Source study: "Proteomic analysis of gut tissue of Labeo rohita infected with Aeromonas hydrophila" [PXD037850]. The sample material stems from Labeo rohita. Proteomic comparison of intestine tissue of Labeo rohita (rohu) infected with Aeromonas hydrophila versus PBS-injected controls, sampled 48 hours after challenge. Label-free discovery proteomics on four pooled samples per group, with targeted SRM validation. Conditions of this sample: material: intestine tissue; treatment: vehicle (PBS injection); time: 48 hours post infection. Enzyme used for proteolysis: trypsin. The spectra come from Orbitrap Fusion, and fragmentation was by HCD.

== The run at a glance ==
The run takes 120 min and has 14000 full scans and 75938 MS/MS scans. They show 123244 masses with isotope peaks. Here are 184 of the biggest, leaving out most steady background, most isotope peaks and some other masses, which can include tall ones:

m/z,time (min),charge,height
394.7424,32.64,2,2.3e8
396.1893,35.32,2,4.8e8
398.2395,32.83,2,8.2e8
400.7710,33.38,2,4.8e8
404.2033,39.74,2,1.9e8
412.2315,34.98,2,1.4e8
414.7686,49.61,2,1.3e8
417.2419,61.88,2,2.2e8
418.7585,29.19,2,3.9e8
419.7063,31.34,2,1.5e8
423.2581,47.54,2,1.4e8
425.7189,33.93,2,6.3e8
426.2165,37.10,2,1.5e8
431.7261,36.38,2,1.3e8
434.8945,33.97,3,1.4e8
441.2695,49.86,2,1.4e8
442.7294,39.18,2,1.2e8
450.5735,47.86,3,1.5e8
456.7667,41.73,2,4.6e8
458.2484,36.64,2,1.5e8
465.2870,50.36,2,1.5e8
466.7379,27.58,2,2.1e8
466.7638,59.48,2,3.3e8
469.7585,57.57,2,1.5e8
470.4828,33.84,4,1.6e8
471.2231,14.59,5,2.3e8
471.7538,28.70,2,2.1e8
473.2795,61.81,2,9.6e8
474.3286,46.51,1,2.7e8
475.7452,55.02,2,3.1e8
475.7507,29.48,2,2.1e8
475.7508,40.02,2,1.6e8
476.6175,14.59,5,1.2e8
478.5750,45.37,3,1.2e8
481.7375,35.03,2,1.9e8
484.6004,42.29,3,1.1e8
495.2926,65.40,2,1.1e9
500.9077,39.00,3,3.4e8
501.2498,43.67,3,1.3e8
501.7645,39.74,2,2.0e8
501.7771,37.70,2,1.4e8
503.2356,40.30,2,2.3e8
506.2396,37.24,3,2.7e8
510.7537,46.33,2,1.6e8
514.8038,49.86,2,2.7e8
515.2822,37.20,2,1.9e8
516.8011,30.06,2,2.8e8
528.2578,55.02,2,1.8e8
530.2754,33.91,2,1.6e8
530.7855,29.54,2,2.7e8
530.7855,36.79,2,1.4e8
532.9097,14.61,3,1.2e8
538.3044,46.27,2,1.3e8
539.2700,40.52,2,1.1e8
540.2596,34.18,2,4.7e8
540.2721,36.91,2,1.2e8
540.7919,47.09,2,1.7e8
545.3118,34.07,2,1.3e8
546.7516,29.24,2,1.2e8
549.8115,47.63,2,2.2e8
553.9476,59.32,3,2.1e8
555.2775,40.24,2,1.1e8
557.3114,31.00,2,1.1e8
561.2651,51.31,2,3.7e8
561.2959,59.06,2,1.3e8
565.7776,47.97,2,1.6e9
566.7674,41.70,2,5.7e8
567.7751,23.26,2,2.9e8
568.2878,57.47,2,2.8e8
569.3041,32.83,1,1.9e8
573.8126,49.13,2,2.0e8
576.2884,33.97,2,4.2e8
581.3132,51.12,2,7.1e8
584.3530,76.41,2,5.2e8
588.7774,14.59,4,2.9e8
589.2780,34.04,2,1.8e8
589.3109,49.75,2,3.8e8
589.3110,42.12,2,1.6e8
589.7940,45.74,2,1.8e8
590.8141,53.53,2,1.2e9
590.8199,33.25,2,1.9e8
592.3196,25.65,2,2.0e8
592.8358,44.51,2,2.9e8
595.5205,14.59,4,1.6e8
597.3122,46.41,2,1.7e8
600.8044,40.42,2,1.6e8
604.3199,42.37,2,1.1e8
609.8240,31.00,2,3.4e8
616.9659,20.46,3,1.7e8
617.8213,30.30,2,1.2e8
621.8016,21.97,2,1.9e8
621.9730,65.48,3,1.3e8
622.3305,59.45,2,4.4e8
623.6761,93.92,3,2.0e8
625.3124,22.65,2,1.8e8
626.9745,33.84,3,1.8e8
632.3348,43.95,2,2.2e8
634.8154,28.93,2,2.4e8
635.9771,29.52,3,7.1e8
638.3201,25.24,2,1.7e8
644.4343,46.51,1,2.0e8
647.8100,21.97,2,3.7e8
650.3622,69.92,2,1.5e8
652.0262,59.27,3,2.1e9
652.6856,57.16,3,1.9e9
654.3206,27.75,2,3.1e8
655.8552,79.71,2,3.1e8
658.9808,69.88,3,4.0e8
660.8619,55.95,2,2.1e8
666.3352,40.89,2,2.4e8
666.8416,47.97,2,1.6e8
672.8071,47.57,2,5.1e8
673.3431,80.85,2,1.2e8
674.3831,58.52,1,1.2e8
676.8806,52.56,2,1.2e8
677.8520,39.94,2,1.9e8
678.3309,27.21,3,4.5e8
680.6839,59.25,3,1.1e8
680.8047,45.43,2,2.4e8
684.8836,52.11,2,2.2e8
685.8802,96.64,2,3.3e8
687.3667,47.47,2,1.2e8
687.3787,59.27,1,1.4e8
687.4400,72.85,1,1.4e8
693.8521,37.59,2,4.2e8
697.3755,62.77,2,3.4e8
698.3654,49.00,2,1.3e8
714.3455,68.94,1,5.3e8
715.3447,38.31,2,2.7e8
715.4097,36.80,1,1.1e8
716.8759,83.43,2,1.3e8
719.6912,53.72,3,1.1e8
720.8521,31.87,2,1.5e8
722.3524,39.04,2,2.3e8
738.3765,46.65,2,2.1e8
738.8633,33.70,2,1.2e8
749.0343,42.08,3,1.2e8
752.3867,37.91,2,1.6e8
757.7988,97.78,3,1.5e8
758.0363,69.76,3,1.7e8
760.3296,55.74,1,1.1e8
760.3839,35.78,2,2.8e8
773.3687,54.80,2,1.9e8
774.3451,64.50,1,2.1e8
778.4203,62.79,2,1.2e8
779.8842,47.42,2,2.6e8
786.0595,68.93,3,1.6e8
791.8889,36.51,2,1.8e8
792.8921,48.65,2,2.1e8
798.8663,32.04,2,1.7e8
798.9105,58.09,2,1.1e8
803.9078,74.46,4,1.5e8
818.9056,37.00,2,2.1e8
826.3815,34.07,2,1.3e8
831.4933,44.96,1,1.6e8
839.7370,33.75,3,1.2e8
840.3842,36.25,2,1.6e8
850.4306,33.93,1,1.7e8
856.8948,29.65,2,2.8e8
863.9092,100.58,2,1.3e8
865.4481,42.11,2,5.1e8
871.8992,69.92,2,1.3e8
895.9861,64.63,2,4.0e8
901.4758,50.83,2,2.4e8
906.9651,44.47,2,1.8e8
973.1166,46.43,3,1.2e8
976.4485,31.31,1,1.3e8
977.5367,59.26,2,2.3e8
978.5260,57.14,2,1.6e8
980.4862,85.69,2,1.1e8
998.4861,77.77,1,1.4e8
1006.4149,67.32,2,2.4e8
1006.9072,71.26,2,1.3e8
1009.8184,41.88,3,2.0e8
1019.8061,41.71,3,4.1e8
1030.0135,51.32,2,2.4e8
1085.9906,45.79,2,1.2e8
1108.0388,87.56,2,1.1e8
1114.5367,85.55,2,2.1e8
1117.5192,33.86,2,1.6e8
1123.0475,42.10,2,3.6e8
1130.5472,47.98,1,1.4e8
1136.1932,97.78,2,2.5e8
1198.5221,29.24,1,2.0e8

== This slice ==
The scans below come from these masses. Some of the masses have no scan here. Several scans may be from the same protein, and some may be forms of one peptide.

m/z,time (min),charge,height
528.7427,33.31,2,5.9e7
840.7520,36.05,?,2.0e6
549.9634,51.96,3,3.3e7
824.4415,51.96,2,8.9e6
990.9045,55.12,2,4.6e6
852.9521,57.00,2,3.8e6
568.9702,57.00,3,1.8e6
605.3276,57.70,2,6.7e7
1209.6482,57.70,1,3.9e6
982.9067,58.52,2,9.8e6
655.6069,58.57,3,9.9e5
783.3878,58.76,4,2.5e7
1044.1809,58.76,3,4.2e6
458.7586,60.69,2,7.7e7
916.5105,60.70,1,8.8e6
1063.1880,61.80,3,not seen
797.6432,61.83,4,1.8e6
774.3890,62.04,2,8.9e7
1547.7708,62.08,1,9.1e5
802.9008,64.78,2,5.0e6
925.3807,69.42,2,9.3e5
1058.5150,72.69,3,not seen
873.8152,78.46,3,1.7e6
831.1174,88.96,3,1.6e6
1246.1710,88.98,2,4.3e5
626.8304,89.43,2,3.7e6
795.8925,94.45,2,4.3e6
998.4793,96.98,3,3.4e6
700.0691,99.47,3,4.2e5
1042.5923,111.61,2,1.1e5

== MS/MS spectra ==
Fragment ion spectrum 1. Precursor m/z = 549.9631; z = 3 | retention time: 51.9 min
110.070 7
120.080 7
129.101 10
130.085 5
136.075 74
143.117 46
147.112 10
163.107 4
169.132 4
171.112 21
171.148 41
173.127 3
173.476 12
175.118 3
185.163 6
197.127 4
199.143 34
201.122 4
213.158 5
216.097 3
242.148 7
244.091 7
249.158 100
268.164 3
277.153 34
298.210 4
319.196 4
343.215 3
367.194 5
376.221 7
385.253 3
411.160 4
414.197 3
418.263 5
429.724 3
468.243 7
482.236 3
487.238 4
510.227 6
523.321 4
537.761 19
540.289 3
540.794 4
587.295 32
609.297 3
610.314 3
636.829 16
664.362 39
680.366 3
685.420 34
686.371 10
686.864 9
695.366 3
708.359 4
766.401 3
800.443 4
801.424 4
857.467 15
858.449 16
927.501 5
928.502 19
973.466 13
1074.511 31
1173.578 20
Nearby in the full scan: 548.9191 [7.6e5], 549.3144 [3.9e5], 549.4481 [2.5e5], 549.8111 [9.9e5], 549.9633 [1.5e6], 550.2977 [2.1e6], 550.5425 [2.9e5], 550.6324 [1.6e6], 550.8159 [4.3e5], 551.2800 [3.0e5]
Fragment annotation:
| m/z | ion |
|---|---|
| 147.112 | y1 +K |
| 367.194 | y3 +GY |
| 468.243 | y4 +T |
| 664.362 | y6 +PV |
| 801.424 | y7 +H |
| 858.449 | y8 +G |
| 429.724 | y8^2 |
| 973.466 | y9 +D |
| 487.238 | y9^2 |
| 1074.511 | y10 +T |
| 537.761 | y10^2 |
| 1173.578 | y11 +V |
| 587.295 | y11^2 |
| 636.829 | y12^2 +V |
| 277.153 | b2 +YI |
| 376.221 | b3 +V |
| 129.101 | y1-18 |
| 130.085 | y1-17 |
| 249.158 | a2 |
| 169.132 | internal PV-28 |
| 171.148 | internal VV-28 |
| 173.127 | internal VT-28 |
| 185.163 | internal IV-28 |
| 197.127 | internal PV |
| 199.143 | internal VV |
| 201.122 | internal VT |
| 213.158 | internal IV |
| 298.210 | internal VVV |
| 411.160 | internal TDGH |
| 110.070 | immonium H |
| 136.075 | immonium Y |
Candidates, best first: {"YIVVVTDGHPVTGYK": "99%"}

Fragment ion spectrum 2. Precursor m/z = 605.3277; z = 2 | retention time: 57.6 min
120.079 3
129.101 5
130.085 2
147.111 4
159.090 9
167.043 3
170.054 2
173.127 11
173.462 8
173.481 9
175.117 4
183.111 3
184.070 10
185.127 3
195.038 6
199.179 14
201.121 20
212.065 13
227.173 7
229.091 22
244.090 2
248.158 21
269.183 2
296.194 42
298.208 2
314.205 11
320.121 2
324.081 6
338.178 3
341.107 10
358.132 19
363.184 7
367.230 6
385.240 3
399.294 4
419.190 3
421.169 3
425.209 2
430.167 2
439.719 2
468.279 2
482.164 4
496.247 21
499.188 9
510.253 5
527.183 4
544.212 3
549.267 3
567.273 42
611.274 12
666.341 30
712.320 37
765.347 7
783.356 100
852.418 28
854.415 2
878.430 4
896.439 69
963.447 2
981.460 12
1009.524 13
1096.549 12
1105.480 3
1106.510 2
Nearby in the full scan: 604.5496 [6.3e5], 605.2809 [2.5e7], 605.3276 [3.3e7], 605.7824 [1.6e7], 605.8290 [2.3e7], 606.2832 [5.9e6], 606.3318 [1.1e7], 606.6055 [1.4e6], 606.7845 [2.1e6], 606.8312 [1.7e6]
Fragment annotation:
| m/z | ion |
|---|---|
| 175.117 | y1 +R |
| 338.178 | y2 +Y |
| 425.209 | y3 +S |
| 496.247 | y4 +A |
| 611.274 | y5 +D |
| 712.320 | y6 +T |
| 783.356 | y7 +A |
| 896.439 | y8 +I |
| 1009.524 | y9 +I |
| 1096.549 | y10 +S |
| 201.121 | b2 +LS |
| 314.205 | b3 +I |
| 765.347 | y7-18 |
| 878.430 | y8-18 |
| 439.719 | y8-18^2 |
| 183.111 | b2-18 |
| 296.194 | b3-18 |
| 173.127 | a2 |
| 185.127 | internal IA |
| 199.179 | internal II-28 |
| 227.173 | internal II |
| 298.208 | internal IIA |
| 385.240 | internal SIIA |
Candidates, best first: {"LSIIATDASYR": "99%"}
Apparently also in the isolation window: NNEWVGFDTK, 2+, precursor 605.28. Ions: y1 147.111, b2 229.091, y2 248.158, b3 358.132, y3 363.184, y4 510.253, b4 544.212, y5 567.273, y6 666.341, y7 852.418, y8 981.460

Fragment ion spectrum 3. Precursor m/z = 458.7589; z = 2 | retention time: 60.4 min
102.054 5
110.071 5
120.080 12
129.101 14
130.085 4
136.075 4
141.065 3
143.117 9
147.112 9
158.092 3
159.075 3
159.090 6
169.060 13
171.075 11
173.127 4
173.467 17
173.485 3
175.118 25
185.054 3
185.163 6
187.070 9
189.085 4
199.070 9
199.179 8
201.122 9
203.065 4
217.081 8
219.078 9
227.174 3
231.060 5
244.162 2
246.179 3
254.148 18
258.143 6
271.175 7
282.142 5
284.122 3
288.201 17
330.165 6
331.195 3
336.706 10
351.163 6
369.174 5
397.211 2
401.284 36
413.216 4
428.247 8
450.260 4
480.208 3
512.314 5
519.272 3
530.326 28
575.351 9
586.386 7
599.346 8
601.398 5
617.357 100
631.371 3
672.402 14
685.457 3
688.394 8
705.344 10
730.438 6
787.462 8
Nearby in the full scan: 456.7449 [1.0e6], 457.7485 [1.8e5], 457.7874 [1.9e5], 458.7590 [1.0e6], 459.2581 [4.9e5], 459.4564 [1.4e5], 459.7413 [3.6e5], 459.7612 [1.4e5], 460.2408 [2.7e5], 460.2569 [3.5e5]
Fragment annotation:
| m/z | ion |
|---|---|
| 175.118 | y1 +R |
| 288.201 | y2 +L |
| 401.284 | y3 +L |
| 530.326 | y4 +E |
| 617.357 | y5 +S |
| 730.438 | y6 +I |
| 787.462 | y7 +G |
| 187.070 | b2 +EG |
| 158.092 | y1-17 |
| 271.175 | y2-17 |
| 512.314 | y4-18 |
| 599.346 | y5-18 |
| 169.060 | b2-18 |
| 282.142 | b3-18 |
| 369.174 | b4-18 |
| 102.054 | a1 |
| 159.075 | a2 |
| 173.127 | internal IS-28 |
| 189.085 | internal SE-28 |
| 199.070 | internal SE-18 |
| 199.179 | internal LL-28 |
| 201.122 | internal IS |
| 217.081 | internal SE |
| 227.174 | internal LL |
| 258.143 | internal GIS |
| 330.165 | internal ISE |
Candidates, best first: {"EGISELLR": "99%"}

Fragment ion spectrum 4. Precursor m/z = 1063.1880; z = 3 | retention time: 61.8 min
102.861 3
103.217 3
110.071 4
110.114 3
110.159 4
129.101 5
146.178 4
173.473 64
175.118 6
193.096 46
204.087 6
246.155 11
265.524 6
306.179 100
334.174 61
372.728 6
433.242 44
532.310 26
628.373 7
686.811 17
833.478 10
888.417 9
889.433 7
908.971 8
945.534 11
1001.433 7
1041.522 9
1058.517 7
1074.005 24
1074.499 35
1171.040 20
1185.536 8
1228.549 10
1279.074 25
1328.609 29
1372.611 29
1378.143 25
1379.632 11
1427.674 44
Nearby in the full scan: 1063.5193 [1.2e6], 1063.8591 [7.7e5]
Fragment annotation:
| m/z | ion |
|---|---|
| 175.118 | y1 +R |
| 246.155 | y2 +A |
| 888.417 | y8 |
| 1058.517 | y10 +GI |
| 1372.611 | y13 +PC(+57.02)G |
| 686.811 | y13^2 |
| 1074.005 | y20^2 |
| 1171.040 | y22^2 +GH |
| 1228.549 | y23^2 +D |
| 1279.074 | y24^2 +T |
| 1328.609 | y25^2 +V |
| 1378.143 | y26^2 +V |
| 1427.674 | y27^2 +V |
| 334.174 | b2 +(+57.02)-YI |
| 433.242 | b3 +V |
| 532.310 | b4 +V |
| 1041.522 | b9 |
| 193.096 | a1 |
| 306.179 | a2 |
| 110.071 | immonium H |
| 1074.499 | y20^2 13C |
Candidates, best first: {"(+57.02)-YIVVVTDGHPVTGYKEPC(+57.02)GGIQEAANEAR": "35%"}

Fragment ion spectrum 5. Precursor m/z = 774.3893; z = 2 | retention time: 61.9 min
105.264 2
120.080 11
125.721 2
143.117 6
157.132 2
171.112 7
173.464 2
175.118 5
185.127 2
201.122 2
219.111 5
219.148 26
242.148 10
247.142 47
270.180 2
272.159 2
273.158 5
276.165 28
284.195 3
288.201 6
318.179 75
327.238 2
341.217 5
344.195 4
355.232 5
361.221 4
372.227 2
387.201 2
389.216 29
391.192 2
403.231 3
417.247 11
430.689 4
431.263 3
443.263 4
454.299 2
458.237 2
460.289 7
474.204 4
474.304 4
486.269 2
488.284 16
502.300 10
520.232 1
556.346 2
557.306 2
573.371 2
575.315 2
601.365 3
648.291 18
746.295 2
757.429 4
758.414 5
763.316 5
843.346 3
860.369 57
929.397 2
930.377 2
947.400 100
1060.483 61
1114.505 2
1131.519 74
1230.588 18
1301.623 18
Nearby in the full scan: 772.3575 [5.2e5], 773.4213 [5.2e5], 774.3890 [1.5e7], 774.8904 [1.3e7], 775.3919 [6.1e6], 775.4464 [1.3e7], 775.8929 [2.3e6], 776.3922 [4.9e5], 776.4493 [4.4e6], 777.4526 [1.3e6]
Fragment annotation:
| m/z | ion |
|---|---|
| 175.118 | y1 +R |
| 276.165 | y2 +T |
| 391.192 | y3 +D |
| 520.232 | y4 +E |
| 648.291 | y5 +Q |
| 763.316 | y6 +D |
| 860.369 | y7 +P |
| 430.689 | y7^2 |
| 947.400 | y8 +S |
| 474.204 | y8^2 |
| 1060.483 | y9 +I |
| 1131.519 | y10 +A |
| 1230.588 | y11 +V |
| 1301.623 | y12 +A |
| 247.142 | b2 +VF |
| 318.179 | b3 +A |
| 417.247 | b4 +V |
| 488.284 | b5 +A |
| 601.365 | b6 +I |
| 746.295 | y6-17 |
| 843.346 | y7-17 |
| 929.397 | y8-18 |
| 930.377 | y8-17 |
| 219.148 | a2 |
| 460.289 | a5 |
| 573.371 | a6 |
| 143.117 | internal AV-28 |
| 157.132 | internal AI-28 |
| 171.112 | internal AV |
| 185.127 | internal AI |
| 201.122 | internal IS |
| 219.111 | internal FA |
| 242.148 | internal AVA |
| 272.159 | internal AIS |
| 284.195 | internal VAI |
| 355.232 | internal AVAI |
| 389.216 | internal FAVA |
| 120.080 | immonium F |
Candidates, best first: {"VFAVAISPDQEDTR": "99%"}

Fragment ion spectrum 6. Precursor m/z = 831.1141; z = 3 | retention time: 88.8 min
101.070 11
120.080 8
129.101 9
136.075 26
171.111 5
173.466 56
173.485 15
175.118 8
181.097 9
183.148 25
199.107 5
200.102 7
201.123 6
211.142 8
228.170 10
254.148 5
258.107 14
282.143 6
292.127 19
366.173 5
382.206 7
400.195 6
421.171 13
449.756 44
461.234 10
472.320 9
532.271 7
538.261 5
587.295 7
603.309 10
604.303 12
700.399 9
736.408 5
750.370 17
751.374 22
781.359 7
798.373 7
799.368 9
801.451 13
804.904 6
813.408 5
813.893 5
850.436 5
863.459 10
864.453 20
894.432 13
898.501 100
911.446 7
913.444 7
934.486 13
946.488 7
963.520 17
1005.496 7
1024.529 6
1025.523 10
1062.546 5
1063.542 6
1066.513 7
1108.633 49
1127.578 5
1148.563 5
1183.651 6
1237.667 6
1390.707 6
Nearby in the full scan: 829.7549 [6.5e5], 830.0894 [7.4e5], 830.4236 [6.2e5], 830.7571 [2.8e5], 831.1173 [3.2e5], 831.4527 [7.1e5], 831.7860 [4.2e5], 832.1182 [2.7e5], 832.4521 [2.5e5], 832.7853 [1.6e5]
Fragment annotation:
| m/z | ion |
|---|---|
| 175.118 | y1 +R |
| 700.399 | y6 |
| 801.451 | y7 +T |
| 898.501 | y8 +P |
| 449.756 | y8^2 |
| 1108.633 | y10 +PI |
| 1237.667 | y11 +E |
| 604.303 | b5 |
| 751.374 | b6 +F |
| 864.453 | b7 +L |
| 963.520 | b8 +V |
| 946.488 | b8-17 |
| 171.111 | internal PT-28 |
| 181.097 | internal PT-18 |
| 183.148 | internal PI-28 |
| 199.107 | internal PT |
| 200.102 | internal AQ |
| 211.142 | internal PI |
| 258.107 | internal QE |
| 292.127 | internal QY |
| 421.171 | internal YQE |
| 101.070 | immonium Q |
| 120.080 | immonium F |
| 136.075 | immonium Y |
Candidates, best first: {"LAQQYFLVYQEPIPTGQLVQR": "99%"}
Apparently also in the isolation window: QQGIQENLIQSDAQALFAAGEQK, 3+, precursor 829.75. Ions: y4 461.234, y5 532.271, y7 750.370, y8 863.459, b8 911.446, y9 934.486, b9 1024.529, y10 1062.546

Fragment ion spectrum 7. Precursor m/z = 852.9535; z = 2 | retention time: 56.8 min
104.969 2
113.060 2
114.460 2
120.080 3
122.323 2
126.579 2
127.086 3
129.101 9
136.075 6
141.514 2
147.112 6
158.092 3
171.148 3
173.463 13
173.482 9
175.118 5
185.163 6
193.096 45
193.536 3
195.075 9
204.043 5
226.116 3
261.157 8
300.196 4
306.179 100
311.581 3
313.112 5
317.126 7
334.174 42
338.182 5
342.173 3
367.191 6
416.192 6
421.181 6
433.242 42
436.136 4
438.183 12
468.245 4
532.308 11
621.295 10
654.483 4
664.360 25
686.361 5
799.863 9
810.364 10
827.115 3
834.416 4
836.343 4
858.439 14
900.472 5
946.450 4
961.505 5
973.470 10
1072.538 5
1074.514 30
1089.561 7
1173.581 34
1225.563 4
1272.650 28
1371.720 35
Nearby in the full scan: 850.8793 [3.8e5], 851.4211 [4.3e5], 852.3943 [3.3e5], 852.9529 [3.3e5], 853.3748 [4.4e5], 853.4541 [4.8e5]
Compared with scan 1, the neutral mass is about 57.02 Da heavier. Shared peaks include scan 1's y1, y3, y4, y6, y8, y9, y10 and y11. Moved by the same mass: that scan's b2 to 334.174, b3 to 433.242.
Fragment annotation:
| m/z | ion |
|---|---|
| 147.112 | y1 +K |
| 367.191 | y3 +GY |
| 468.245 | y4 +T |
| 664.360 | y6 +PV |
| 858.439 | y8 +GH |
| 973.470 | y9 +D |
| 1074.514 | y10 +T |
| 1173.581 | y11 +V |
| 1272.650 | y12 +V |
| 1371.720 | y13 +V |
| 686.361 | y13^2 |
| 334.174 | b2 +(+57.02)-YI |
| 433.242 | b3 +V |
| 532.308 | b4 +V |
| 129.101 | y1-18 |
| 193.096 | a1 |
| 306.179 | a2 |
| 136.075 | immonium Y |
Candidates, best first: {"(+57.02)-YIVVVTDGHPVTGYK": "65%"}

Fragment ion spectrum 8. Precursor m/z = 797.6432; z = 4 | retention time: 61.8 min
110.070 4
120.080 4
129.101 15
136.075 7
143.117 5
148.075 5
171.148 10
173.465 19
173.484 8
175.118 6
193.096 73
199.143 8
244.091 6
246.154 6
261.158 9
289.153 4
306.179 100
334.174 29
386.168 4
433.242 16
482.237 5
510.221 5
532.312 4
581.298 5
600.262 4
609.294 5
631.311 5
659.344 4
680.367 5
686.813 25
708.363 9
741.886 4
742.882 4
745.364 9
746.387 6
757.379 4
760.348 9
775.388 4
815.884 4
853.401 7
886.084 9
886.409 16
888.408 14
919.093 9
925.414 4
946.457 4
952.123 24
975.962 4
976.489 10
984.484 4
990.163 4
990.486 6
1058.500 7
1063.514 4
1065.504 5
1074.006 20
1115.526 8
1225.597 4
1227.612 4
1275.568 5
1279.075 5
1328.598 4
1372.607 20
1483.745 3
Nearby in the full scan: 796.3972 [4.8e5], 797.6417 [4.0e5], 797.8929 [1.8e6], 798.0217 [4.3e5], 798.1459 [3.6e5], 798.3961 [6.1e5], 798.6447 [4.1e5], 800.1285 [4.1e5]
Fragment annotation:
| m/z | ion |
|---|---|
| 175.118 | y1 +R |
| 246.154 | y2 +A |
| 631.311 | y6 |
| 760.348 | y7 +E |
| 888.408 | y8 +Q |
| 1058.500 | y10 +GI |
| 1115.526 | y11 +G |
| 1275.568 | y12 +C(+57.02) |
| 1372.607 | y13 +P |
| 686.813 | y13^2 |
| 925.414 | y17^2 |
| 975.962 | y18^2 +T |
| 1074.006 | y20^2 +PV |
| 1279.075 | y24^2 |
| 1328.598 | y25^2 +V |
| 886.084 | y25^3 |
| 919.093 | y26^3 +V |
| 952.123 | y27^3 +V |
| 334.174 | b2 +(+57.02)-YI |
| 433.242 | b3 +V |
| 532.312 | b4 +V |
| 1065.504 | b19^2 |
| 984.484 | y9-17 |
| 193.096 | a1 |
| 306.179 | a2 |
| 171.148 | internal VV-28 |
| 199.143 | internal VV |
| 244.091 | internal NE |
| 110.070 | immonium H |
| 136.075 | immonium Y |
Candidates, best first: {"(+57.02)-YIVVVTDGHPVTGYKEPC(+57.02)GGIQEAANEAR": "70%"}

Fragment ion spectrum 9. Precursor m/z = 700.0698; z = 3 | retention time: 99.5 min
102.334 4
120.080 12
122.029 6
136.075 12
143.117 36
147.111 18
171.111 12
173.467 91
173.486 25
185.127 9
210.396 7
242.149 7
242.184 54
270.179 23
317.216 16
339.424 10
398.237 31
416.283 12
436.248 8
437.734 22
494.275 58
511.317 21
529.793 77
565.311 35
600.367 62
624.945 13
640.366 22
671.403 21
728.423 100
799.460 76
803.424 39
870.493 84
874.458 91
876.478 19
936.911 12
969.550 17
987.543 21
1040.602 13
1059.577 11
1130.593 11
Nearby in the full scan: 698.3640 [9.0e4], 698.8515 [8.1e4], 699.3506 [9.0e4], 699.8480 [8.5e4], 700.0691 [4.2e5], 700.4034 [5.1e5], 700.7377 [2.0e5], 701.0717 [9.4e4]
Fragment annotation:
| m/z | ion |
|---|---|
| 147.111 | y1 +K |
| 317.216 | y3 +GI |
| 416.283 | y4 +V |
| 600.367 | y6 +PS |
| 671.403 | y7 +A |
| 728.423 | y8 +G |
| 799.460 | y9 +A |
| 870.493 | y10 +A |
| 1040.602 | y12 +AV |
| 171.111 | b1 +(+57.02)-L |
| 270.179 | b2 +V |
| 398.237 | b3 +Q |
| 511.317 | b4 +I |
| 640.366 | b5 +E |
| 803.424 | b6 +Y |
| 874.458 | b7 +A |
| 987.543 | b8 +L |
| 143.117 | a1 |
| 242.184 | a2 |
| 185.127 | internal AL |
| 242.149 | internal QI |
| 136.075 | immonium Y |
Candidates, best first: {"(+57.02)-LVQIEYALAAVAAGAPSVGIK": "85%"}

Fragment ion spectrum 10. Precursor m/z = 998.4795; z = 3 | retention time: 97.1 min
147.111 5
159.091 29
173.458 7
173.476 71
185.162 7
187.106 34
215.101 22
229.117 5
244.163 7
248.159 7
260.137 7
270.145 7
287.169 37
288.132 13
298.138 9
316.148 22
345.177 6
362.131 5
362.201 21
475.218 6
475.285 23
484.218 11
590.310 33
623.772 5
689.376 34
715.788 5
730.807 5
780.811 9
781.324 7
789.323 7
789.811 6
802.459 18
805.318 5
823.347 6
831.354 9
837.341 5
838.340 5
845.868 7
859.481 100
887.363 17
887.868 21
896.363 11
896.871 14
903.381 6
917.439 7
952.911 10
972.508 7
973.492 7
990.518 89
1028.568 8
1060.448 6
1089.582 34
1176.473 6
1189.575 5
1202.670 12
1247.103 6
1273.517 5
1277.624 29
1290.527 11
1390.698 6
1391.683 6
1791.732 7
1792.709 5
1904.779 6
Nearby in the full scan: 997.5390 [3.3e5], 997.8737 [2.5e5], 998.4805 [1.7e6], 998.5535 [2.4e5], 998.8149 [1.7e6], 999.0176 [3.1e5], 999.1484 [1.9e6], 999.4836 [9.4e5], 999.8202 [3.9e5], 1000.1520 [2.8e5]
Fragment annotation:
| m/z | ion |
|---|---|
| 147.111 | y1 +K |
| 248.159 | y2 +T |
| 362.201 | y3 +N |
| 475.285 | y4 +L |
| 590.310 | y5 +D |
| 689.376 | y6 +V |
| 802.459 | y7 +L |
| 859.481 | y8 +G |
| 990.518 | y9 +M |
| 1089.582 | y10 +V |
| 1202.670 | y11 +L |
| 1189.575 | y22^2 |
| 215.101 | b2 +DV |
| 316.148 | b3 +T |
| 831.354 | b8 |
| 781.324 | b14^2 |
| 1791.732 | b16 +TE |
| 896.363 | b16^2 |
| 952.911 | b17^2 +L |
| 345.177 | y3-17 |
| 972.508 | y9-18 |
| 973.492 | y9-17 |
| 298.138 | b3-18 |
| 484.218 | b4-18 |
| 887.363 | b16-18^2 |
| 187.106 | a2 |
| 229.117 | internal DL |
| 260.137 | internal TW-28 |
| 288.132 | internal TW |
| 159.091 | immonium W |
| 887.868 | b16-18^2 13C |
| 896.871 | b16^2 13C |
Candidates, best first: {"DVTWNSGALHYSDDTELVMGLVDLNTK": "99%"}

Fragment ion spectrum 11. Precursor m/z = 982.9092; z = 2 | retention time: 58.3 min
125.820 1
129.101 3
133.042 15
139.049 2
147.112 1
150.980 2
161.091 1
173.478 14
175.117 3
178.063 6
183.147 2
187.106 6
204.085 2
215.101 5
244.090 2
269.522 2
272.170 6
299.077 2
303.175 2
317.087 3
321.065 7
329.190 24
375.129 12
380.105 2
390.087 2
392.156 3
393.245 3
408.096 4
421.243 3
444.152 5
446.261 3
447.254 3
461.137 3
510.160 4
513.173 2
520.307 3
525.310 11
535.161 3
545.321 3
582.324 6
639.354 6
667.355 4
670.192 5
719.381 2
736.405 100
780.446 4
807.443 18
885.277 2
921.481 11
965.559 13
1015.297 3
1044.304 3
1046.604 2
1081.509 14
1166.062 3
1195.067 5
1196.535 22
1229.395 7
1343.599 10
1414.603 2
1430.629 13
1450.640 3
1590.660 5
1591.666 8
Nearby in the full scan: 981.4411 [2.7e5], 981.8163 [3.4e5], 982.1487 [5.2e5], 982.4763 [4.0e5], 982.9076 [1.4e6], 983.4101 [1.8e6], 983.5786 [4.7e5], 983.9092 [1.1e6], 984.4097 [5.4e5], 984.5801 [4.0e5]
Fragment annotation:
| m/z | ion |
|---|---|
| 175.117 | y1 +R |
| 272.170 | y2 +P |
| 329.190 | y3 +G |
| 525.310 | y5 +PV |
| 582.324 | y6 +G |
| 639.354 | y7 +G |
| 736.405 | y8 +P |
| 807.443 | y9 +A |
| 921.481 | y10 +N |
| 1081.509 | y11 +C(+57.02) |
| 1196.535 | y12 +D |
| 1343.599 | y13 +F |
| 1430.629 | y14 +S |
| 1590.660 | y15 +C(+57.02) |
| 215.101 | b2 +DV |
| 375.129 | b3 +C(+57.02) |
| 535.161 | b4 +C(+57.02) |
| 1044.304 | b8 |
| 1229.395 | b10 +NA |
| 719.381 | y8-17 |
| 187.106 | a2 |
| 321.065 | internal C(+57.02)C(+57.02) |
| 390.087 | internal C(+57.02)C(+57.02)S-18 |
| 408.096 | internal C(+57.02)C(+57.02)S |
| 461.137 | internal DC(+57.02)NA |
| 510.160 | internal C(+57.02)SFD |
| 133.042 | immonium C(cam) |
| 1591.666 | y15 13C |
Candidates, best first: {"DVC(+57.02)C(+57.02)SFDC(+57.02)NAPGGPVGPR": "99%"}

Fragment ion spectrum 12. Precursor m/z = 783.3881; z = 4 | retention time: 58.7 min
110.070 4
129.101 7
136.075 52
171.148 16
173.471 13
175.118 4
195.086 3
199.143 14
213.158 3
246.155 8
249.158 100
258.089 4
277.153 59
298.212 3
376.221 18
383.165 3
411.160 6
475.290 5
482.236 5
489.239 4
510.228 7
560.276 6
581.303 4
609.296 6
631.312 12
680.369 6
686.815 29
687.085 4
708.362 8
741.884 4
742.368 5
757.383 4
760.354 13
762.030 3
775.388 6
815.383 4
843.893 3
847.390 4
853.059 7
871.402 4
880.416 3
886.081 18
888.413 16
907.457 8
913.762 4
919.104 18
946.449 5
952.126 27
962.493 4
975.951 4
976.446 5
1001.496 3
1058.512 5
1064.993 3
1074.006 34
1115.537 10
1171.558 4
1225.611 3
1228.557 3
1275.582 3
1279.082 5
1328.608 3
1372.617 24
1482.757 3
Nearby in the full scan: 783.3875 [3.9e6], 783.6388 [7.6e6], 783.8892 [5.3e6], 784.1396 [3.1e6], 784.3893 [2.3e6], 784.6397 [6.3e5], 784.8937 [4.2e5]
Against scan 1, the neutral mass is about 1482.66 Da heavier. The peaks in common include scan 1's b2 and b3. Moved by the same mass, divided by the ion's charge: that scan's y9^2 to 1228.557 (y23^2 here), y10^2 to 1279.082 (y24^2 here), y11^2 to 1328.608 (y25^2 here).
Fragment annotation:
| m/z | ion |
|---|---|
| 175.118 | y1 +R |
| 246.155 | y2 +A |
| 489.239 | y4 +NE |
| 560.276 | y5 +A |
| 631.312 | y6 +A |
| 760.354 | y7 +E |
| 888.413 | y8 +Q |
| 1001.496 | y9 +I |
| 1058.512 | y10 +G |
| 1115.537 | y11 +G |
| 1372.617 | y13 +PC(+57.02) |
| 686.815 | y13^2 |
| 815.383 | y15^2 +KE |
| 975.951 | y18^2 +TGY |
| 1074.006 | y20^2 +PV |
| 762.030 | y21^3 +H |
| 1228.557 | y23^2 +DG |
| 1279.082 | y24^2 +T |
| 853.059 | y24^3 |
| 1328.608 | y25^2 +V |
| 886.081 | y25^3 |
| 919.104 | y26^3 +V |
| 952.126 | y27^3 +V |
| 277.153 | b2 +YI |
| 376.221 | b3 +V |
| 475.290 | b4 +V |
| 1064.993 | y20-18^2 |
| 249.158 | a2 |
| 171.148 | internal VV-28 |
| 195.086 | internal GH |
| 199.143 | internal VV |
| 213.158 | internal IV |
| 258.089 | internal PC(+57.02) |
| 298.212 | internal VVV |
| 411.160 | internal TDGH |
| 110.070 | immonium H |
| 136.075 | immonium Y |
| 976.446 | y18^2 13C |
Candidates, best first: {"YIVVVTDGHPVTGYKEPC(+57.02)GGIQEAANEAR": "99%"}

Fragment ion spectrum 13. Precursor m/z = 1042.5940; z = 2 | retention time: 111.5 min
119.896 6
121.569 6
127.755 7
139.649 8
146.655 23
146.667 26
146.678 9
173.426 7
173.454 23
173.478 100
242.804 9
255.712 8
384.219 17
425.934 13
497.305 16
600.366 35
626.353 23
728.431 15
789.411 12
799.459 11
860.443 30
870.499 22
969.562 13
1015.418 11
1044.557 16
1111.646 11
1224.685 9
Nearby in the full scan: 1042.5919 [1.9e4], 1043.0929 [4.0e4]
Relative to scan 9, this peptide measures about 14.01 Da lighter. Shared peaks include that scan's y6, y8, y9 and y10. Moved by the same mass: that scan's b3 to 384.219, b4 to 497.305, b5 to 626.353, b6 to 789.411, b7 to 860.443.
Fragment annotation:
| m/z | ion |
|---|---|
| 600.366 | y6 |
| 728.431 | y8 +GA |
| 799.459 | y9 +A |
| 870.499 | y10 +A |
| 969.562 | y11 +V |
| 1111.646 | y13 +AA |
| 384.219 | b3 +(+43.01)-LVQ |
| 497.305 | b4 +I |
| 626.353 | b5 +E |
| 789.411 | b6 +Y |
| 860.443 | b7 +A |
| 1044.557 | b9 +LA |
Candidates, best first: {"(+43.01)-LVQIEYALAAVAAGAPSVGIK": "90%"}

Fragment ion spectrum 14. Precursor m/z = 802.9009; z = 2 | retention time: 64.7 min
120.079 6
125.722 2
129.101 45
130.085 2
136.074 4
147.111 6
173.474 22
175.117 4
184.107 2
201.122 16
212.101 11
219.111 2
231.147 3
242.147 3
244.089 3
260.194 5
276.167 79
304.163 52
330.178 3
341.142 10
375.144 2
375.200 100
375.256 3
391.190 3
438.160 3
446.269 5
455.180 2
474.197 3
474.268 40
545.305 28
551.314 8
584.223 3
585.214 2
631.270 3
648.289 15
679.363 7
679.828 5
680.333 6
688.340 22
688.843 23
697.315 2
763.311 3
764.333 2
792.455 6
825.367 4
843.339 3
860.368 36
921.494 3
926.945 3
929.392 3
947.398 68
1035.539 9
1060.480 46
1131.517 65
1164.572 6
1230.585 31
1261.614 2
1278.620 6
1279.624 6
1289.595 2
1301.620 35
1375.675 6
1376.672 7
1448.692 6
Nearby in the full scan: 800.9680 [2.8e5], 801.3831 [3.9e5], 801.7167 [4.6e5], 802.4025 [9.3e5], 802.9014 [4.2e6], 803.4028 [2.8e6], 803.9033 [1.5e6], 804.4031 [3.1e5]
Against scan 5, this peptide measures about 57.02 Da heavier. The peaks in common include that scan's y5, y6, y7, y8, y9, y10, y11 and y12. Shifted by that mass: scan 5's b2 to 304.163, b3 to 375.200, b4 to 474.268, b5 to 545.305.
Fragment annotation:
| m/z | ion |
|---|---|
| 175.117 | y1 +R |
| 276.167 | y2 +T |
| 391.190 | y3 +D |
| 648.289 | y5 +QE |
| 763.311 | y6 +D |
| 860.368 | y7 +P |
| 947.398 | y8 +S |
| 1060.480 | y9 +I |
| 1131.517 | y10 +A |
| 1230.585 | y11 +V |
| 1301.620 | y12 +A |
| 1448.692 | y13 +F |
| 304.163 | b2 +(+57.02)-VF |
| 375.200 | b3 +A |
| 474.268 | b4 +V |
| 545.305 | b5 +A |
| 843.339 | y7-17 |
| 929.392 | y8-18 |
| 129.101 | a1 |
| 201.122 | internal IS |
| 219.111 | internal FA |
| 242.147 | internal AVA |
| 244.089 | internal DQ |
| 341.142 | internal PDQ |
| 585.214 | internal PDQED |
| 120.079 | immonium F |
Candidates, best first: {"(+57.02)-VFAVAISPDQEDTR": "90%"}

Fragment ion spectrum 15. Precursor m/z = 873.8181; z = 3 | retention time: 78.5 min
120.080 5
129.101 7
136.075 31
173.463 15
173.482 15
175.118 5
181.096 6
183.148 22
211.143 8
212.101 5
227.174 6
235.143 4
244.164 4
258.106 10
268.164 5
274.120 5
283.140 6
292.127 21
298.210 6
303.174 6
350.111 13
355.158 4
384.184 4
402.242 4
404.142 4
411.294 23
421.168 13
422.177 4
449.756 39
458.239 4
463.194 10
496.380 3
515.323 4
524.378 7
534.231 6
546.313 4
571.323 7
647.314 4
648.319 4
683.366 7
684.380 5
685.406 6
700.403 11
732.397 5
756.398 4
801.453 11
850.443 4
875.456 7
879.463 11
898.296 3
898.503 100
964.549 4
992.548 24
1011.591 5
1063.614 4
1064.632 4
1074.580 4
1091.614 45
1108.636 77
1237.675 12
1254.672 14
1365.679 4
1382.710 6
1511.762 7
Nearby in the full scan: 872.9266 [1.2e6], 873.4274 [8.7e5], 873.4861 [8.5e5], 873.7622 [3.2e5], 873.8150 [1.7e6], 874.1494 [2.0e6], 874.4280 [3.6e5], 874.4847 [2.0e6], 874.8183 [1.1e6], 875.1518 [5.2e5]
Compared with scan 6, the neutral mass is about 128.11 Da heavier. Recurring here: that scan's y1, y6, y7, y8, y8^2, y10 and y11. Shifted by that mass: that scan's b7 to 992.548 (b8 here), b8 to 1091.614 (b9 here).
Fragment annotation:
| m/z | ion |
|---|---|
| 175.118 | y1 +R |
| 303.174 | y2 +Q |
| 402.242 | y3 +V |
| 515.323 | y4 +L |
| 700.403 | y6 +GQ |
| 801.453 | y7 +T |
| 898.503 | y8 +P |
| 449.756 | y8^2 |
| 1011.591 | y9 +I |
| 1108.636 | y10 +P |
| 1237.675 | y11 +E |
| 683.366 | y12^2 +Q |
| 732.397 | b6 |
| 879.463 | b7 +F |
| 992.548 | b8 +L |
| 1091.614 | b9 +V |
| 546.313 | b9^2 |
| 1254.672 | b10 +Y |
| 1511.762 | b12 +QE |
| 756.398 | b12^2 |
| 1074.580 | b9-17 |
| 964.549 | a8 |
| 1063.614 | a9 |
| 183.148 | internal PI-28 |
| 211.143 | internal PI |
| 258.106 | internal QE |
| 292.127 | internal QY |
| 355.158 | internal QEP |
| 384.184 | internal PTGQ |
| 421.168 | internal YQE |
| 120.080 | immonium F |
| 136.075 | immonium Y |
Candidates, best first: {"KLAQQYFLVYQEPIPTGQLVQR": "99%"}

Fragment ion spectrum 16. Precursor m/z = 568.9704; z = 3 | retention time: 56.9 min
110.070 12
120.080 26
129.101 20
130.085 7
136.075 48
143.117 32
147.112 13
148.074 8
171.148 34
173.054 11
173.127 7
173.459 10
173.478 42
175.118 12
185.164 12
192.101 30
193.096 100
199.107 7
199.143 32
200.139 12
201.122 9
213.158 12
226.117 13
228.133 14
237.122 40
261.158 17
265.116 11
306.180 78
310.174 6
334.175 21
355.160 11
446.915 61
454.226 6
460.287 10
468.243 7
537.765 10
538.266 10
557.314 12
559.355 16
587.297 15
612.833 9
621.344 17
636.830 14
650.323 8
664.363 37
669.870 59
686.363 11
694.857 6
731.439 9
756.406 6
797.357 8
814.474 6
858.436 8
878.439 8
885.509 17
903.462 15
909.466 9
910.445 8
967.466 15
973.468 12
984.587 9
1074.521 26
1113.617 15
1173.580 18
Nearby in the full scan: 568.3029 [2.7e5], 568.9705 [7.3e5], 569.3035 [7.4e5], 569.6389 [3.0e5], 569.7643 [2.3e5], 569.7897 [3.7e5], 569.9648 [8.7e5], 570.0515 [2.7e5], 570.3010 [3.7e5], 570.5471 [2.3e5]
Relative to scan 1, the neutral mass is about 57.02 Da heavier. Shared peaks include that scan's y6, y8, y9, y10, y10^2, y11, y11^2 and y12^2. Shifted by that mass: scan 1's b2 to 334.175.
Fragment annotation:
| m/z | ion |
|---|---|
| 147.112 | y1 +K |
| 310.174 | y2 +Y |
| 468.243 | y4 +TG |
| 664.363 | y6 +PV |
| 858.436 | y8 +GH |
| 973.468 | y9 +D |
| 1074.521 | y10 +T |
| 537.765 | y10^2 |
| 1173.580 | y11 +V |
| 587.297 | y11^2 |
| 636.830 | y12^2 +V |
| 686.363 | y13^2 +V |
| 334.175 | b2 +(+57.02)-YI |
| 129.101 | y1-18 |
| 130.085 | y1-17 |
| 193.096 | a1 |
| 306.180 | a2 |
| 110.070 | immonium H |
| 136.075 | immonium Y |
| 538.266 | y10^2 13C |
Candidates, best first: {"(+57.02)-YIVVVTDGHPVTGYK": "65%"}

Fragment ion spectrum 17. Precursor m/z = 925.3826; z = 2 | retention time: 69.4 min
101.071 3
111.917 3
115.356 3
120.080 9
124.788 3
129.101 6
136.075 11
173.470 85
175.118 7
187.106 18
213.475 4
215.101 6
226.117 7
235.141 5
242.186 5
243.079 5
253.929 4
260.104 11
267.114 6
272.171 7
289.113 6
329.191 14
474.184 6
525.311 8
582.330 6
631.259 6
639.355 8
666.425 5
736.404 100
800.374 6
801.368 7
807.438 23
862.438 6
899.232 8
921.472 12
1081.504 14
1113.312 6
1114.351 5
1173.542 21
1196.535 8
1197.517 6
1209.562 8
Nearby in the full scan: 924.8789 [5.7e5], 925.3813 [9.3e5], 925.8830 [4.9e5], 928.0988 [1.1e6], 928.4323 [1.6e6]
Compared with scan 11, this peptide measures about 115.05 Da lighter. Shared peaks include that scan's y5, y6, y7, y8, y9, y10, y11 and y12. Moved by the same mass: that scan's b10 to 1114.351 (b9 here).
Fragment annotation:
| m/z | ion |
|---|---|
| 175.118 | y1 +R |
| 272.171 | y2 +P |
| 329.191 | y3 +G |
| 525.311 | y5 +PV |
| 582.330 | y6 +G |
| 639.355 | y7 +G |
| 736.404 | y8 +P |
| 807.438 | y9 +A |
| 921.472 | y10 +N |
| 1081.504 | y11 +C(+57.02) |
| 1196.535 | y12 +D |
| 260.104 | b2 +VC(+57.02) |
| 1114.351 | b9 |
| 226.117 | internal APG |
| 120.080 | immonium F |
Candidates, best first: {"VC(+57.02)C(+57.02)SFDC(+57.02)NAPGGPVGPR": "90%"}

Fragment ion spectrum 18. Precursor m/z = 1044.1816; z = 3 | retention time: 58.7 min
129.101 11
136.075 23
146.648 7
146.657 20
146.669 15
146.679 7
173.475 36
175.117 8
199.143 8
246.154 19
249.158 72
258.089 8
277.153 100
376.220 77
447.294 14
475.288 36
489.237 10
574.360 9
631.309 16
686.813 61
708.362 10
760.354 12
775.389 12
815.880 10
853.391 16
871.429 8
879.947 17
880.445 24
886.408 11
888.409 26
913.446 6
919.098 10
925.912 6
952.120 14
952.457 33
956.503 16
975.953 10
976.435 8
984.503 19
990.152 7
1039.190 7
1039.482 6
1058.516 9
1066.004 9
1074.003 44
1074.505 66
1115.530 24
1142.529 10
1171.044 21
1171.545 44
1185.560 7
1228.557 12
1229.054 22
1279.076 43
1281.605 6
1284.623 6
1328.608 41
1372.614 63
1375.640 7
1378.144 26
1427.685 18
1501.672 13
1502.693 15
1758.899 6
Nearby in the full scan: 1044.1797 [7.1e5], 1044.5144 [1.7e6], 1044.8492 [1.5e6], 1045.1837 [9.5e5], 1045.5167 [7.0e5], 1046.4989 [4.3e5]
The same neutral mass as scan 12, in a different charge state and at about the same time. The peaks in common include scan 12's y13^2, y18^2, y20^2, y23^2, y24^2, y25^2, y26^3 and y27^3.
Fragment annotation:
| m/z | ion |
|---|---|
| 175.117 | y1 +R |
| 246.154 | y2 +A |
| 489.237 | y4 +NE |
| 631.309 | y6 +AA |
| 760.354 | y7 +E |
| 888.409 | y8 +Q |
| 1058.516 | y10 +GI |
| 1115.530 | y11 +G |
| 1372.614 | y13 +PC(+57.02) |
| 686.813 | y13^2 |
| 1501.672 | y14 +E |
| 975.953 | y18^2 |
| 1074.003 | y20^2 +PV |
| 1142.529 | y21^2 +H |
| 1171.044 | y22^2 +G |
| 1228.557 | y23^2 +D |
| 1279.076 | y24^2 +T |
| 1328.608 | y25^2 +V |
| 1378.144 | y26^2 +V |
| 919.098 | y26^3 |
| 1427.685 | y27^2 +V |
| 952.120 | y27^3 |
| 277.153 | b2 +YI |
| 376.220 | b3 +V |
| 475.288 | b4 +V |
| 574.360 | b5 +V |
| 984.503 | b9 |
| 1758.899 | b16 |
| 879.947 | b16^2 |
| 871.429 | b16-17^2 |
| 249.158 | a2 |
| 447.294 | a4 |
| 199.143 | internal VV |
| 258.089 | internal PC(+57.02) |
| 136.075 | immonium Y |
| 880.445 | b16^2 13C |
| 952.457 | y27^3 13C |
| 1074.505 | y20^2 13C |
| 1171.545 | y22^2 13C |
| 1229.054 | y23^2 13C |
Candidates, best first: {"YIVVVTDGHPVTGYKEPC(+57.02)GGIQEAANEAR": "99%"}

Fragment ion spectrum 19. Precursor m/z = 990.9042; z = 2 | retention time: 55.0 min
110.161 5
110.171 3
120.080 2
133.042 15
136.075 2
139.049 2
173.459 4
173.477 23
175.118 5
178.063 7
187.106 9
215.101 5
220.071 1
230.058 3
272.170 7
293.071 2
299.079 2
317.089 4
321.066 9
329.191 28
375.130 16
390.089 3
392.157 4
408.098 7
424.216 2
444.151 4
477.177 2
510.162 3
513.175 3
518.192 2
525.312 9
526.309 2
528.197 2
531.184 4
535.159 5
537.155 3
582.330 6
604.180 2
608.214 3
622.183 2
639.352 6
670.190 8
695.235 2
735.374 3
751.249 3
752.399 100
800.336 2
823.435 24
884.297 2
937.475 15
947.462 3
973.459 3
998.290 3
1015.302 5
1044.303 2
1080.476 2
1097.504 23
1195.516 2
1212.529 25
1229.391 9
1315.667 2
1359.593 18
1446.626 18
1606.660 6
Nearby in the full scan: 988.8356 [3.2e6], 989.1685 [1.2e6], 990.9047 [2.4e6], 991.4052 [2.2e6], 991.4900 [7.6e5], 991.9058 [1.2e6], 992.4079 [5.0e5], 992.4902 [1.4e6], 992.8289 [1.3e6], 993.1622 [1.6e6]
Compared with scan 11, the neutral mass is about 15.99 Da heavier. The peaks in common include that scan's b8, b10, y1, y2, y3, y5, y6 and y7. Shifted by that mass: that scan's y8 to 752.399, y9 to 823.435, y10 to 937.475, y11 to 1097.504, y12 to 1212.529.
Fragment annotation:
| m/z | ion |
|---|---|
| 175.118 | y1 +R |
| 272.170 | y2 +P |
| 329.191 | y3 +G |
| 525.312 | y5 +PV |
| 582.330 | y6 +G |
| 639.352 | y7 +G |
| 752.399 | y8 +P(+15.99) |
| 823.435 | y9 +A |
| 937.475 | y10 +N |
| 1097.504 | y11 +C(+57.02) |
| 1212.529 | y12 +D |
| 1359.593 | y13 +F |
| 1446.626 | y14 +S |
| 1606.660 | y15 +C(+57.02) |
| 215.101 | b2 +DV |
| 375.130 | b3 +C(+57.02) |
| 535.159 | b4 +C(+57.02) |
| 1044.303 | b8 |
| 1229.391 | b10 +NA |
| 735.374 | y8-17 |
| 1080.476 | y11-17 |
| 1195.516 | y12-17 |
| 604.180 | b5-18 |
| 751.249 | b6-18 |
| 187.106 | a2 |
| 293.071 | internal C(+57.02)C(+57.02)-28 |
| 321.066 | internal C(+57.02)C(+57.02) |
| 390.089 | internal C(+57.02)C(+57.02)S-18 |
| 408.098 | internal C(+57.02)C(+57.02)S |
| 424.216 | internal P(+15.99)GGPV |
| 510.162 | internal C(+57.02)SFD |
| 120.080 | immonium F |
| 133.042 | immonium C(cam) |
Candidates, best first: {"DVC(+57.02)C(+57.02)SFDC(+57.02)NAP(+15.99)GGPVGPR": "90%"}

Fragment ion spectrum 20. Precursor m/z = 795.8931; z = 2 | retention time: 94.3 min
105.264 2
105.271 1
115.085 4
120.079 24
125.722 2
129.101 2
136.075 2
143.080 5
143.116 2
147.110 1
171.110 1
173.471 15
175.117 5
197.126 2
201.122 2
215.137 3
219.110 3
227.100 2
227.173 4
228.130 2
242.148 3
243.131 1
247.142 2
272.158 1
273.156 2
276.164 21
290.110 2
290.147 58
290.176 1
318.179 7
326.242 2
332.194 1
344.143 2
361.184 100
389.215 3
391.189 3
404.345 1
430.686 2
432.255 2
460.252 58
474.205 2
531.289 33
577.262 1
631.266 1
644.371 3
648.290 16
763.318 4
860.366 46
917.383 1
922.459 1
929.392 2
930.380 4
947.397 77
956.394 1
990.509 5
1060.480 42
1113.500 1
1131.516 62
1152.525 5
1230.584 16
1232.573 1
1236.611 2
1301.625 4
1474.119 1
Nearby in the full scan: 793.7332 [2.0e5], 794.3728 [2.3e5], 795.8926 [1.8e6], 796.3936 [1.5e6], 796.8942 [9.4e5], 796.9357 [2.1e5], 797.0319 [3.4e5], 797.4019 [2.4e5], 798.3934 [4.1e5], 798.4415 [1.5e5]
Compared with scan 14, this peptide measures about 14.02 Da lighter. Shared peaks include scan 14's y5, y6, y7, y8, y9, y10, y11 and y12. Moved by the same mass: scan 14's b2 to 290.147, b3 to 361.184, b4 to 460.252, b5 to 531.289.
Fragment annotation:
| m/z | ion |
|---|---|
| 175.117 | y1 +R |
| 276.164 | y2 +T |
| 391.189 | y3 +D |
| 648.290 | y5 +QE |
| 763.318 | y6 +D |
| 860.366 | y7 +P |
| 430.686 | y7^2 |
| 947.397 | y8 +S |
| 474.205 | y8^2 |
| 1060.480 | y9 +I |
| 1131.516 | y10 +A |
| 1230.584 | y11 +V |
| 1301.625 | y12 +A |
| 143.080 | b1 +(+43.01)-V |
| 290.147 | b2 +F |
| 361.184 | b3 +A |
| 460.252 | b4 +V |
| 531.289 | b5 +A |
| 644.371 | b6 +I |
| 631.266 | y5-17 |
| 929.392 | y8-18 |
| 930.380 | y8-17 |
| 1113.500 | y10-18 |
| 115.085 | a1 |
| 432.255 | a4 |
| 143.116 | internal AV-28 |
| 171.110 | internal AV |
| 201.122 | internal IS |
| 219.110 | internal FA |
| 242.148 | internal AVA |
| 272.158 | internal AIS |
| 318.179 | internal FAV |
| 389.215 | internal FAVA |
| 120.079 | immonium F |
Candidates, best first: {"(+43.01)-VFAVAISPDQEDTR": "90%"}

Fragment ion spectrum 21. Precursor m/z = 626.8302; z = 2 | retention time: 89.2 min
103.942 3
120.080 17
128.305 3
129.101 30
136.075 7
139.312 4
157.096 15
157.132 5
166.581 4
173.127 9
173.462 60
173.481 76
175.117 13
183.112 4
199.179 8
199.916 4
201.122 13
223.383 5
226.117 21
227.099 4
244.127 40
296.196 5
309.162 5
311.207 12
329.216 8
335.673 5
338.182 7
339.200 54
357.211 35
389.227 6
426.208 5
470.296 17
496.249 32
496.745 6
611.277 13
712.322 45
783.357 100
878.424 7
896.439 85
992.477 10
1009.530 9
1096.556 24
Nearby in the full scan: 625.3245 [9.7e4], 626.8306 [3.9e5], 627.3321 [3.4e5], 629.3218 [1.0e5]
Compared with scan 2, this peptide measures about 43.00 Da heavier. The peaks in common include that scan's y2, y4, y5, y6, y7, y8, y9 and y10. Shifted by that mass: that scan's b2 to 244.127, b3 to 357.211.
Fragment annotation:
| m/z | ion |
|---|---|
| 175.117 | y1 +R |
| 338.182 | y2 +Y |
| 496.249 | y4 +AS |
| 611.277 | y5 +D |
| 712.322 | y6 +T |
| 783.357 | y7 +A |
| 896.439 | y8 +I |
| 1009.530 | y9 +I |
| 1096.556 | y10 +S |
| 157.096 | b1 +(+43.01)-L |
| 244.127 | b2 +S |
| 357.211 | b3 +I |
| 470.296 | b4 +I |
| 878.424 | y8-18 |
| 496.745 | y9-17^2 |
| 226.117 | b2-18 |
| 339.200 | b3-18 |
| 129.101 | a1 |
| 329.216 | a3 |
| 173.127 | internal SI-28 |
| 183.112 | internal SI-18 |
| 201.122 | internal SI |
| 136.075 | immonium Y |
Candidates, best first: {"(+43.01)-LSIIATDASYR": "90%"}

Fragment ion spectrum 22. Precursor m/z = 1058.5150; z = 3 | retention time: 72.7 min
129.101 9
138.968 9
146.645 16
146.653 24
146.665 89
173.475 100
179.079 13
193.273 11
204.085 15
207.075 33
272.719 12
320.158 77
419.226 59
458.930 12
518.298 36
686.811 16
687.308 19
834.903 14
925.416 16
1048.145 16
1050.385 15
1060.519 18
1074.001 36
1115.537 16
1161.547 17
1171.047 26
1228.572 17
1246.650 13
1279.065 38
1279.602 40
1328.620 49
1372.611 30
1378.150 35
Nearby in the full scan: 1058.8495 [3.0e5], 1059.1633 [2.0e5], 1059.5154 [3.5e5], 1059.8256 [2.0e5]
Fragment annotation:
| m/z | ion |
|---|---|
| 1115.537 | y11 |
| 1372.611 | y13 +PC(+57.02) |
| 686.811 | y13^2 |
| 925.416 | y17^2 |
| 1074.001 | y20^2 +PVT |
| 1171.047 | y22^2 +GH |
| 1228.572 | y23^2 +D |
| 1279.065 | y24^2 +T |
| 1328.620 | y25^2 +V |
| 1378.150 | y26^2 +V |
| 207.075 | b1 +(+43.01)-Y |
| 320.158 | b2 +I |
| 419.226 | b3 +V |
| 518.298 | b4 +V |
| 179.079 | a1 |
| 687.308 | y13^2 13C |
Candidates, best first: {"(+43.01)-YIVVVTDGHPVTGYKEPC(+57.02)GGIQEAANEAR": "40%"}

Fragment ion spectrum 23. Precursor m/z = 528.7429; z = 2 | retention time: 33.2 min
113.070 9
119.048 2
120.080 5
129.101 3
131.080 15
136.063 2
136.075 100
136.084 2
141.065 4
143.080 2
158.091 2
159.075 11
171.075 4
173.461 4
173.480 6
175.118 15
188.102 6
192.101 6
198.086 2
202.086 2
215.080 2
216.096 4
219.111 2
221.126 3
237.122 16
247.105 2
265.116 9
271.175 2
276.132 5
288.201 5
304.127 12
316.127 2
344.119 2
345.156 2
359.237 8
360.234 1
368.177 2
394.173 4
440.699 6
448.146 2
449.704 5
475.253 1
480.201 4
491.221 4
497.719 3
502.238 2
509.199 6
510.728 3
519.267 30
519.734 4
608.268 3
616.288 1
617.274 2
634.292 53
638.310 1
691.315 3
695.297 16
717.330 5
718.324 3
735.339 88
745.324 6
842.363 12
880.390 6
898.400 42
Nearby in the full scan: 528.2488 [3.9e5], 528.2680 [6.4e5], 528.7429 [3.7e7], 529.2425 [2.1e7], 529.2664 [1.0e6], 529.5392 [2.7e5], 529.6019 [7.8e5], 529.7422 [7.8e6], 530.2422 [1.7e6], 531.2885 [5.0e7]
Fragment annotation:
| m/z | ion |
|---|---|
| 175.118 | y1 +R |
| 288.201 | y2 +I |
| 359.237 | y3 +A |
| 519.267 | y4 +C(+57.02) |
| 634.292 | y5 +D |
| 735.339 | y6 +T |
| 368.177 | y6^2 |
| 898.400 | y7 +Y |
| 449.704 | y7^2 |
| 159.075 | b2 +GT |
| 158.091 | y1-17 |
| 271.175 | y2-17 |
| 502.238 | y4-17 |
| 616.288 | y5-18 |
| 717.330 | y6-18 |
| 880.390 | y7-18 |
| 440.699 | y7-18^2 |
| 491.221 | y8-18^2 |
| 141.065 | b2-18 |
| 304.127 | b3-18 |
| 131.080 | a2 |
| 519.734 | precursor-18^2 |
| 237.122 | internal TY-28 |
| 247.105 | internal TY-18 |
| 265.116 | internal TY |
| 345.156 | internal C(+57.02)AI |
| 448.146 | internal TDC(+57.02)A |
| 136.075 | immonium Y |
Candidates, best first: {"GTYTDC(+57.02)AIR": "99%"}
Apparently also in the isolation window: NTFSVDC(+57.02)SK, 2+, precursor 529.23. Ions: b2 216.096, y3 394.173, y4 509.199, y5 608.268, y6 695.297, y7 842.363

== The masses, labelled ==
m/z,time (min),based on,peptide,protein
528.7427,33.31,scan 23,GTYTDC(+57.02)AIR,TDO2
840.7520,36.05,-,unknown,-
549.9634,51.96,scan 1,YIVVVTDGHPVTGYK,TDO2
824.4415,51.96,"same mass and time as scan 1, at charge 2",YIVVVTDGHPVTGYK,TDO2
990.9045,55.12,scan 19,DVC(+57.02)C(+57.02)SFDC(+57.02)NAP(+15.99)GGPVGPR,TDO2
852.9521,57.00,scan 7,(+57.02)-YIVVVTDGHPVTGYK (uncertain),"TDO2, if the peptide is right"
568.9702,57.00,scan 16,(+57.02)-YIVVVTDGHPVTGYK (uncertain),"TDO2, if the peptide is right"
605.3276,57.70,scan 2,LSIIATDASYR,TDO2
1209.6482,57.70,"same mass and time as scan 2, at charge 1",LSIIATDASYR,TDO2
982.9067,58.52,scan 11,DVC(+57.02)C(+57.02)SFDC(+57.02)NAPGGPVGPR,TDO2
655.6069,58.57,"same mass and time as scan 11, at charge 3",DVC(+57.02)C(+57.02)SFDC(+57.02)NAPGGPVGPR,TDO2
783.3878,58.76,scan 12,YIVVVTDGHPVTGYKEPC(+57.02)GGIQEAANEAR,TDO2
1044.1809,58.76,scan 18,YIVVVTDGHPVTGYKEPC(+57.02)GGIQEAANEAR,TDO2
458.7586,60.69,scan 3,EGISELLR,TDO2
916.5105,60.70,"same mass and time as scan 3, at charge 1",EGISELLR,TDO2
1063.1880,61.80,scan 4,(+57.02)-YIVVVTDGHPVTGYKEPC(+57.02)GGIQEAANEAR (only a guess),"TDO2, if the peptide is right"
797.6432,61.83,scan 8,(+57.02)-YIVVVTDGHPVTGYKEPC(+57.02)GGIQEAANEAR (uncertain),"TDO2, if the peptide is right"
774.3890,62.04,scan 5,VFAVAISPDQEDTR,TDO2
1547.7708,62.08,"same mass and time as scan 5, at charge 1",VFAVAISPDQEDTR,TDO2
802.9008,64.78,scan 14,(+57.02)-VFAVAISPDQEDTR,TDO2
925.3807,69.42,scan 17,VC(+57.02)C(+57.02)SFDC(+57.02)NAPGGPVGPR,TDO2
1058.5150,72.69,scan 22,(+43.01)-YIVVVTDGHPVTGYKEPC(+57.02)GGIQEAANEAR (only a guess),"TDO2, if the peptide is right"
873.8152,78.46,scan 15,KLAQQYFLVYQEPIPTGQLVQR,ATPase family AAA domain-containing protein 2 (A0A498MTZ4)
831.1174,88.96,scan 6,LAQQYFLVYQEPIPTGQLVQR,ATPase family AAA domain-containing protein 2 (A0A498MTZ4)
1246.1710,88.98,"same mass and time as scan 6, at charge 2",LAQQYFLVYQEPIPTGQLVQR,ATPase family AAA domain-containing protein 2 (A0A498MTZ4)
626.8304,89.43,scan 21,(+43.01)-LSIIATDASYR,TDO2
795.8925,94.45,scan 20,(+43.01)-VFAVAISPDQEDTR,TDO2
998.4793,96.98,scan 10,DVTWNSGALHYSDDTELVMGLVDLNTK,TDO2
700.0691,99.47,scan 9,(+57.02)-LVQIEYALAAVAAGAPSVGIK,ATPase family AAA domain-containing protein 2 (A0A498MTZ4)
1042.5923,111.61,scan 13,(+43.01)-LVQIEYALAAVAAGAPSVGIK,ATPase family AAA domain-containing protein 2 (A0A498MTZ4)

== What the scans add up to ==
- Scans 1, 2, 3, 5, 10, 11, 12, 14, 17, 18, 19, 20, 21 and 23: 9 peptides of Tryptophan 2,3-dioxygenase (TDO2, A0A498NRY6). These scans cover residues 355-381, 398-414, 424-452, 458-482 and 512-529 of its 1278 residues. Scans 4, 7, 8, 16 and 22 may belong here too.
- Scans 6, 9, 13 and 15: 3 peptides of ATPase family AAA domain-containing protein 2 (ROHU_036856, A0A498MTZ4). These scans cover residues 19-39 and 92-113 of its 1336 residues.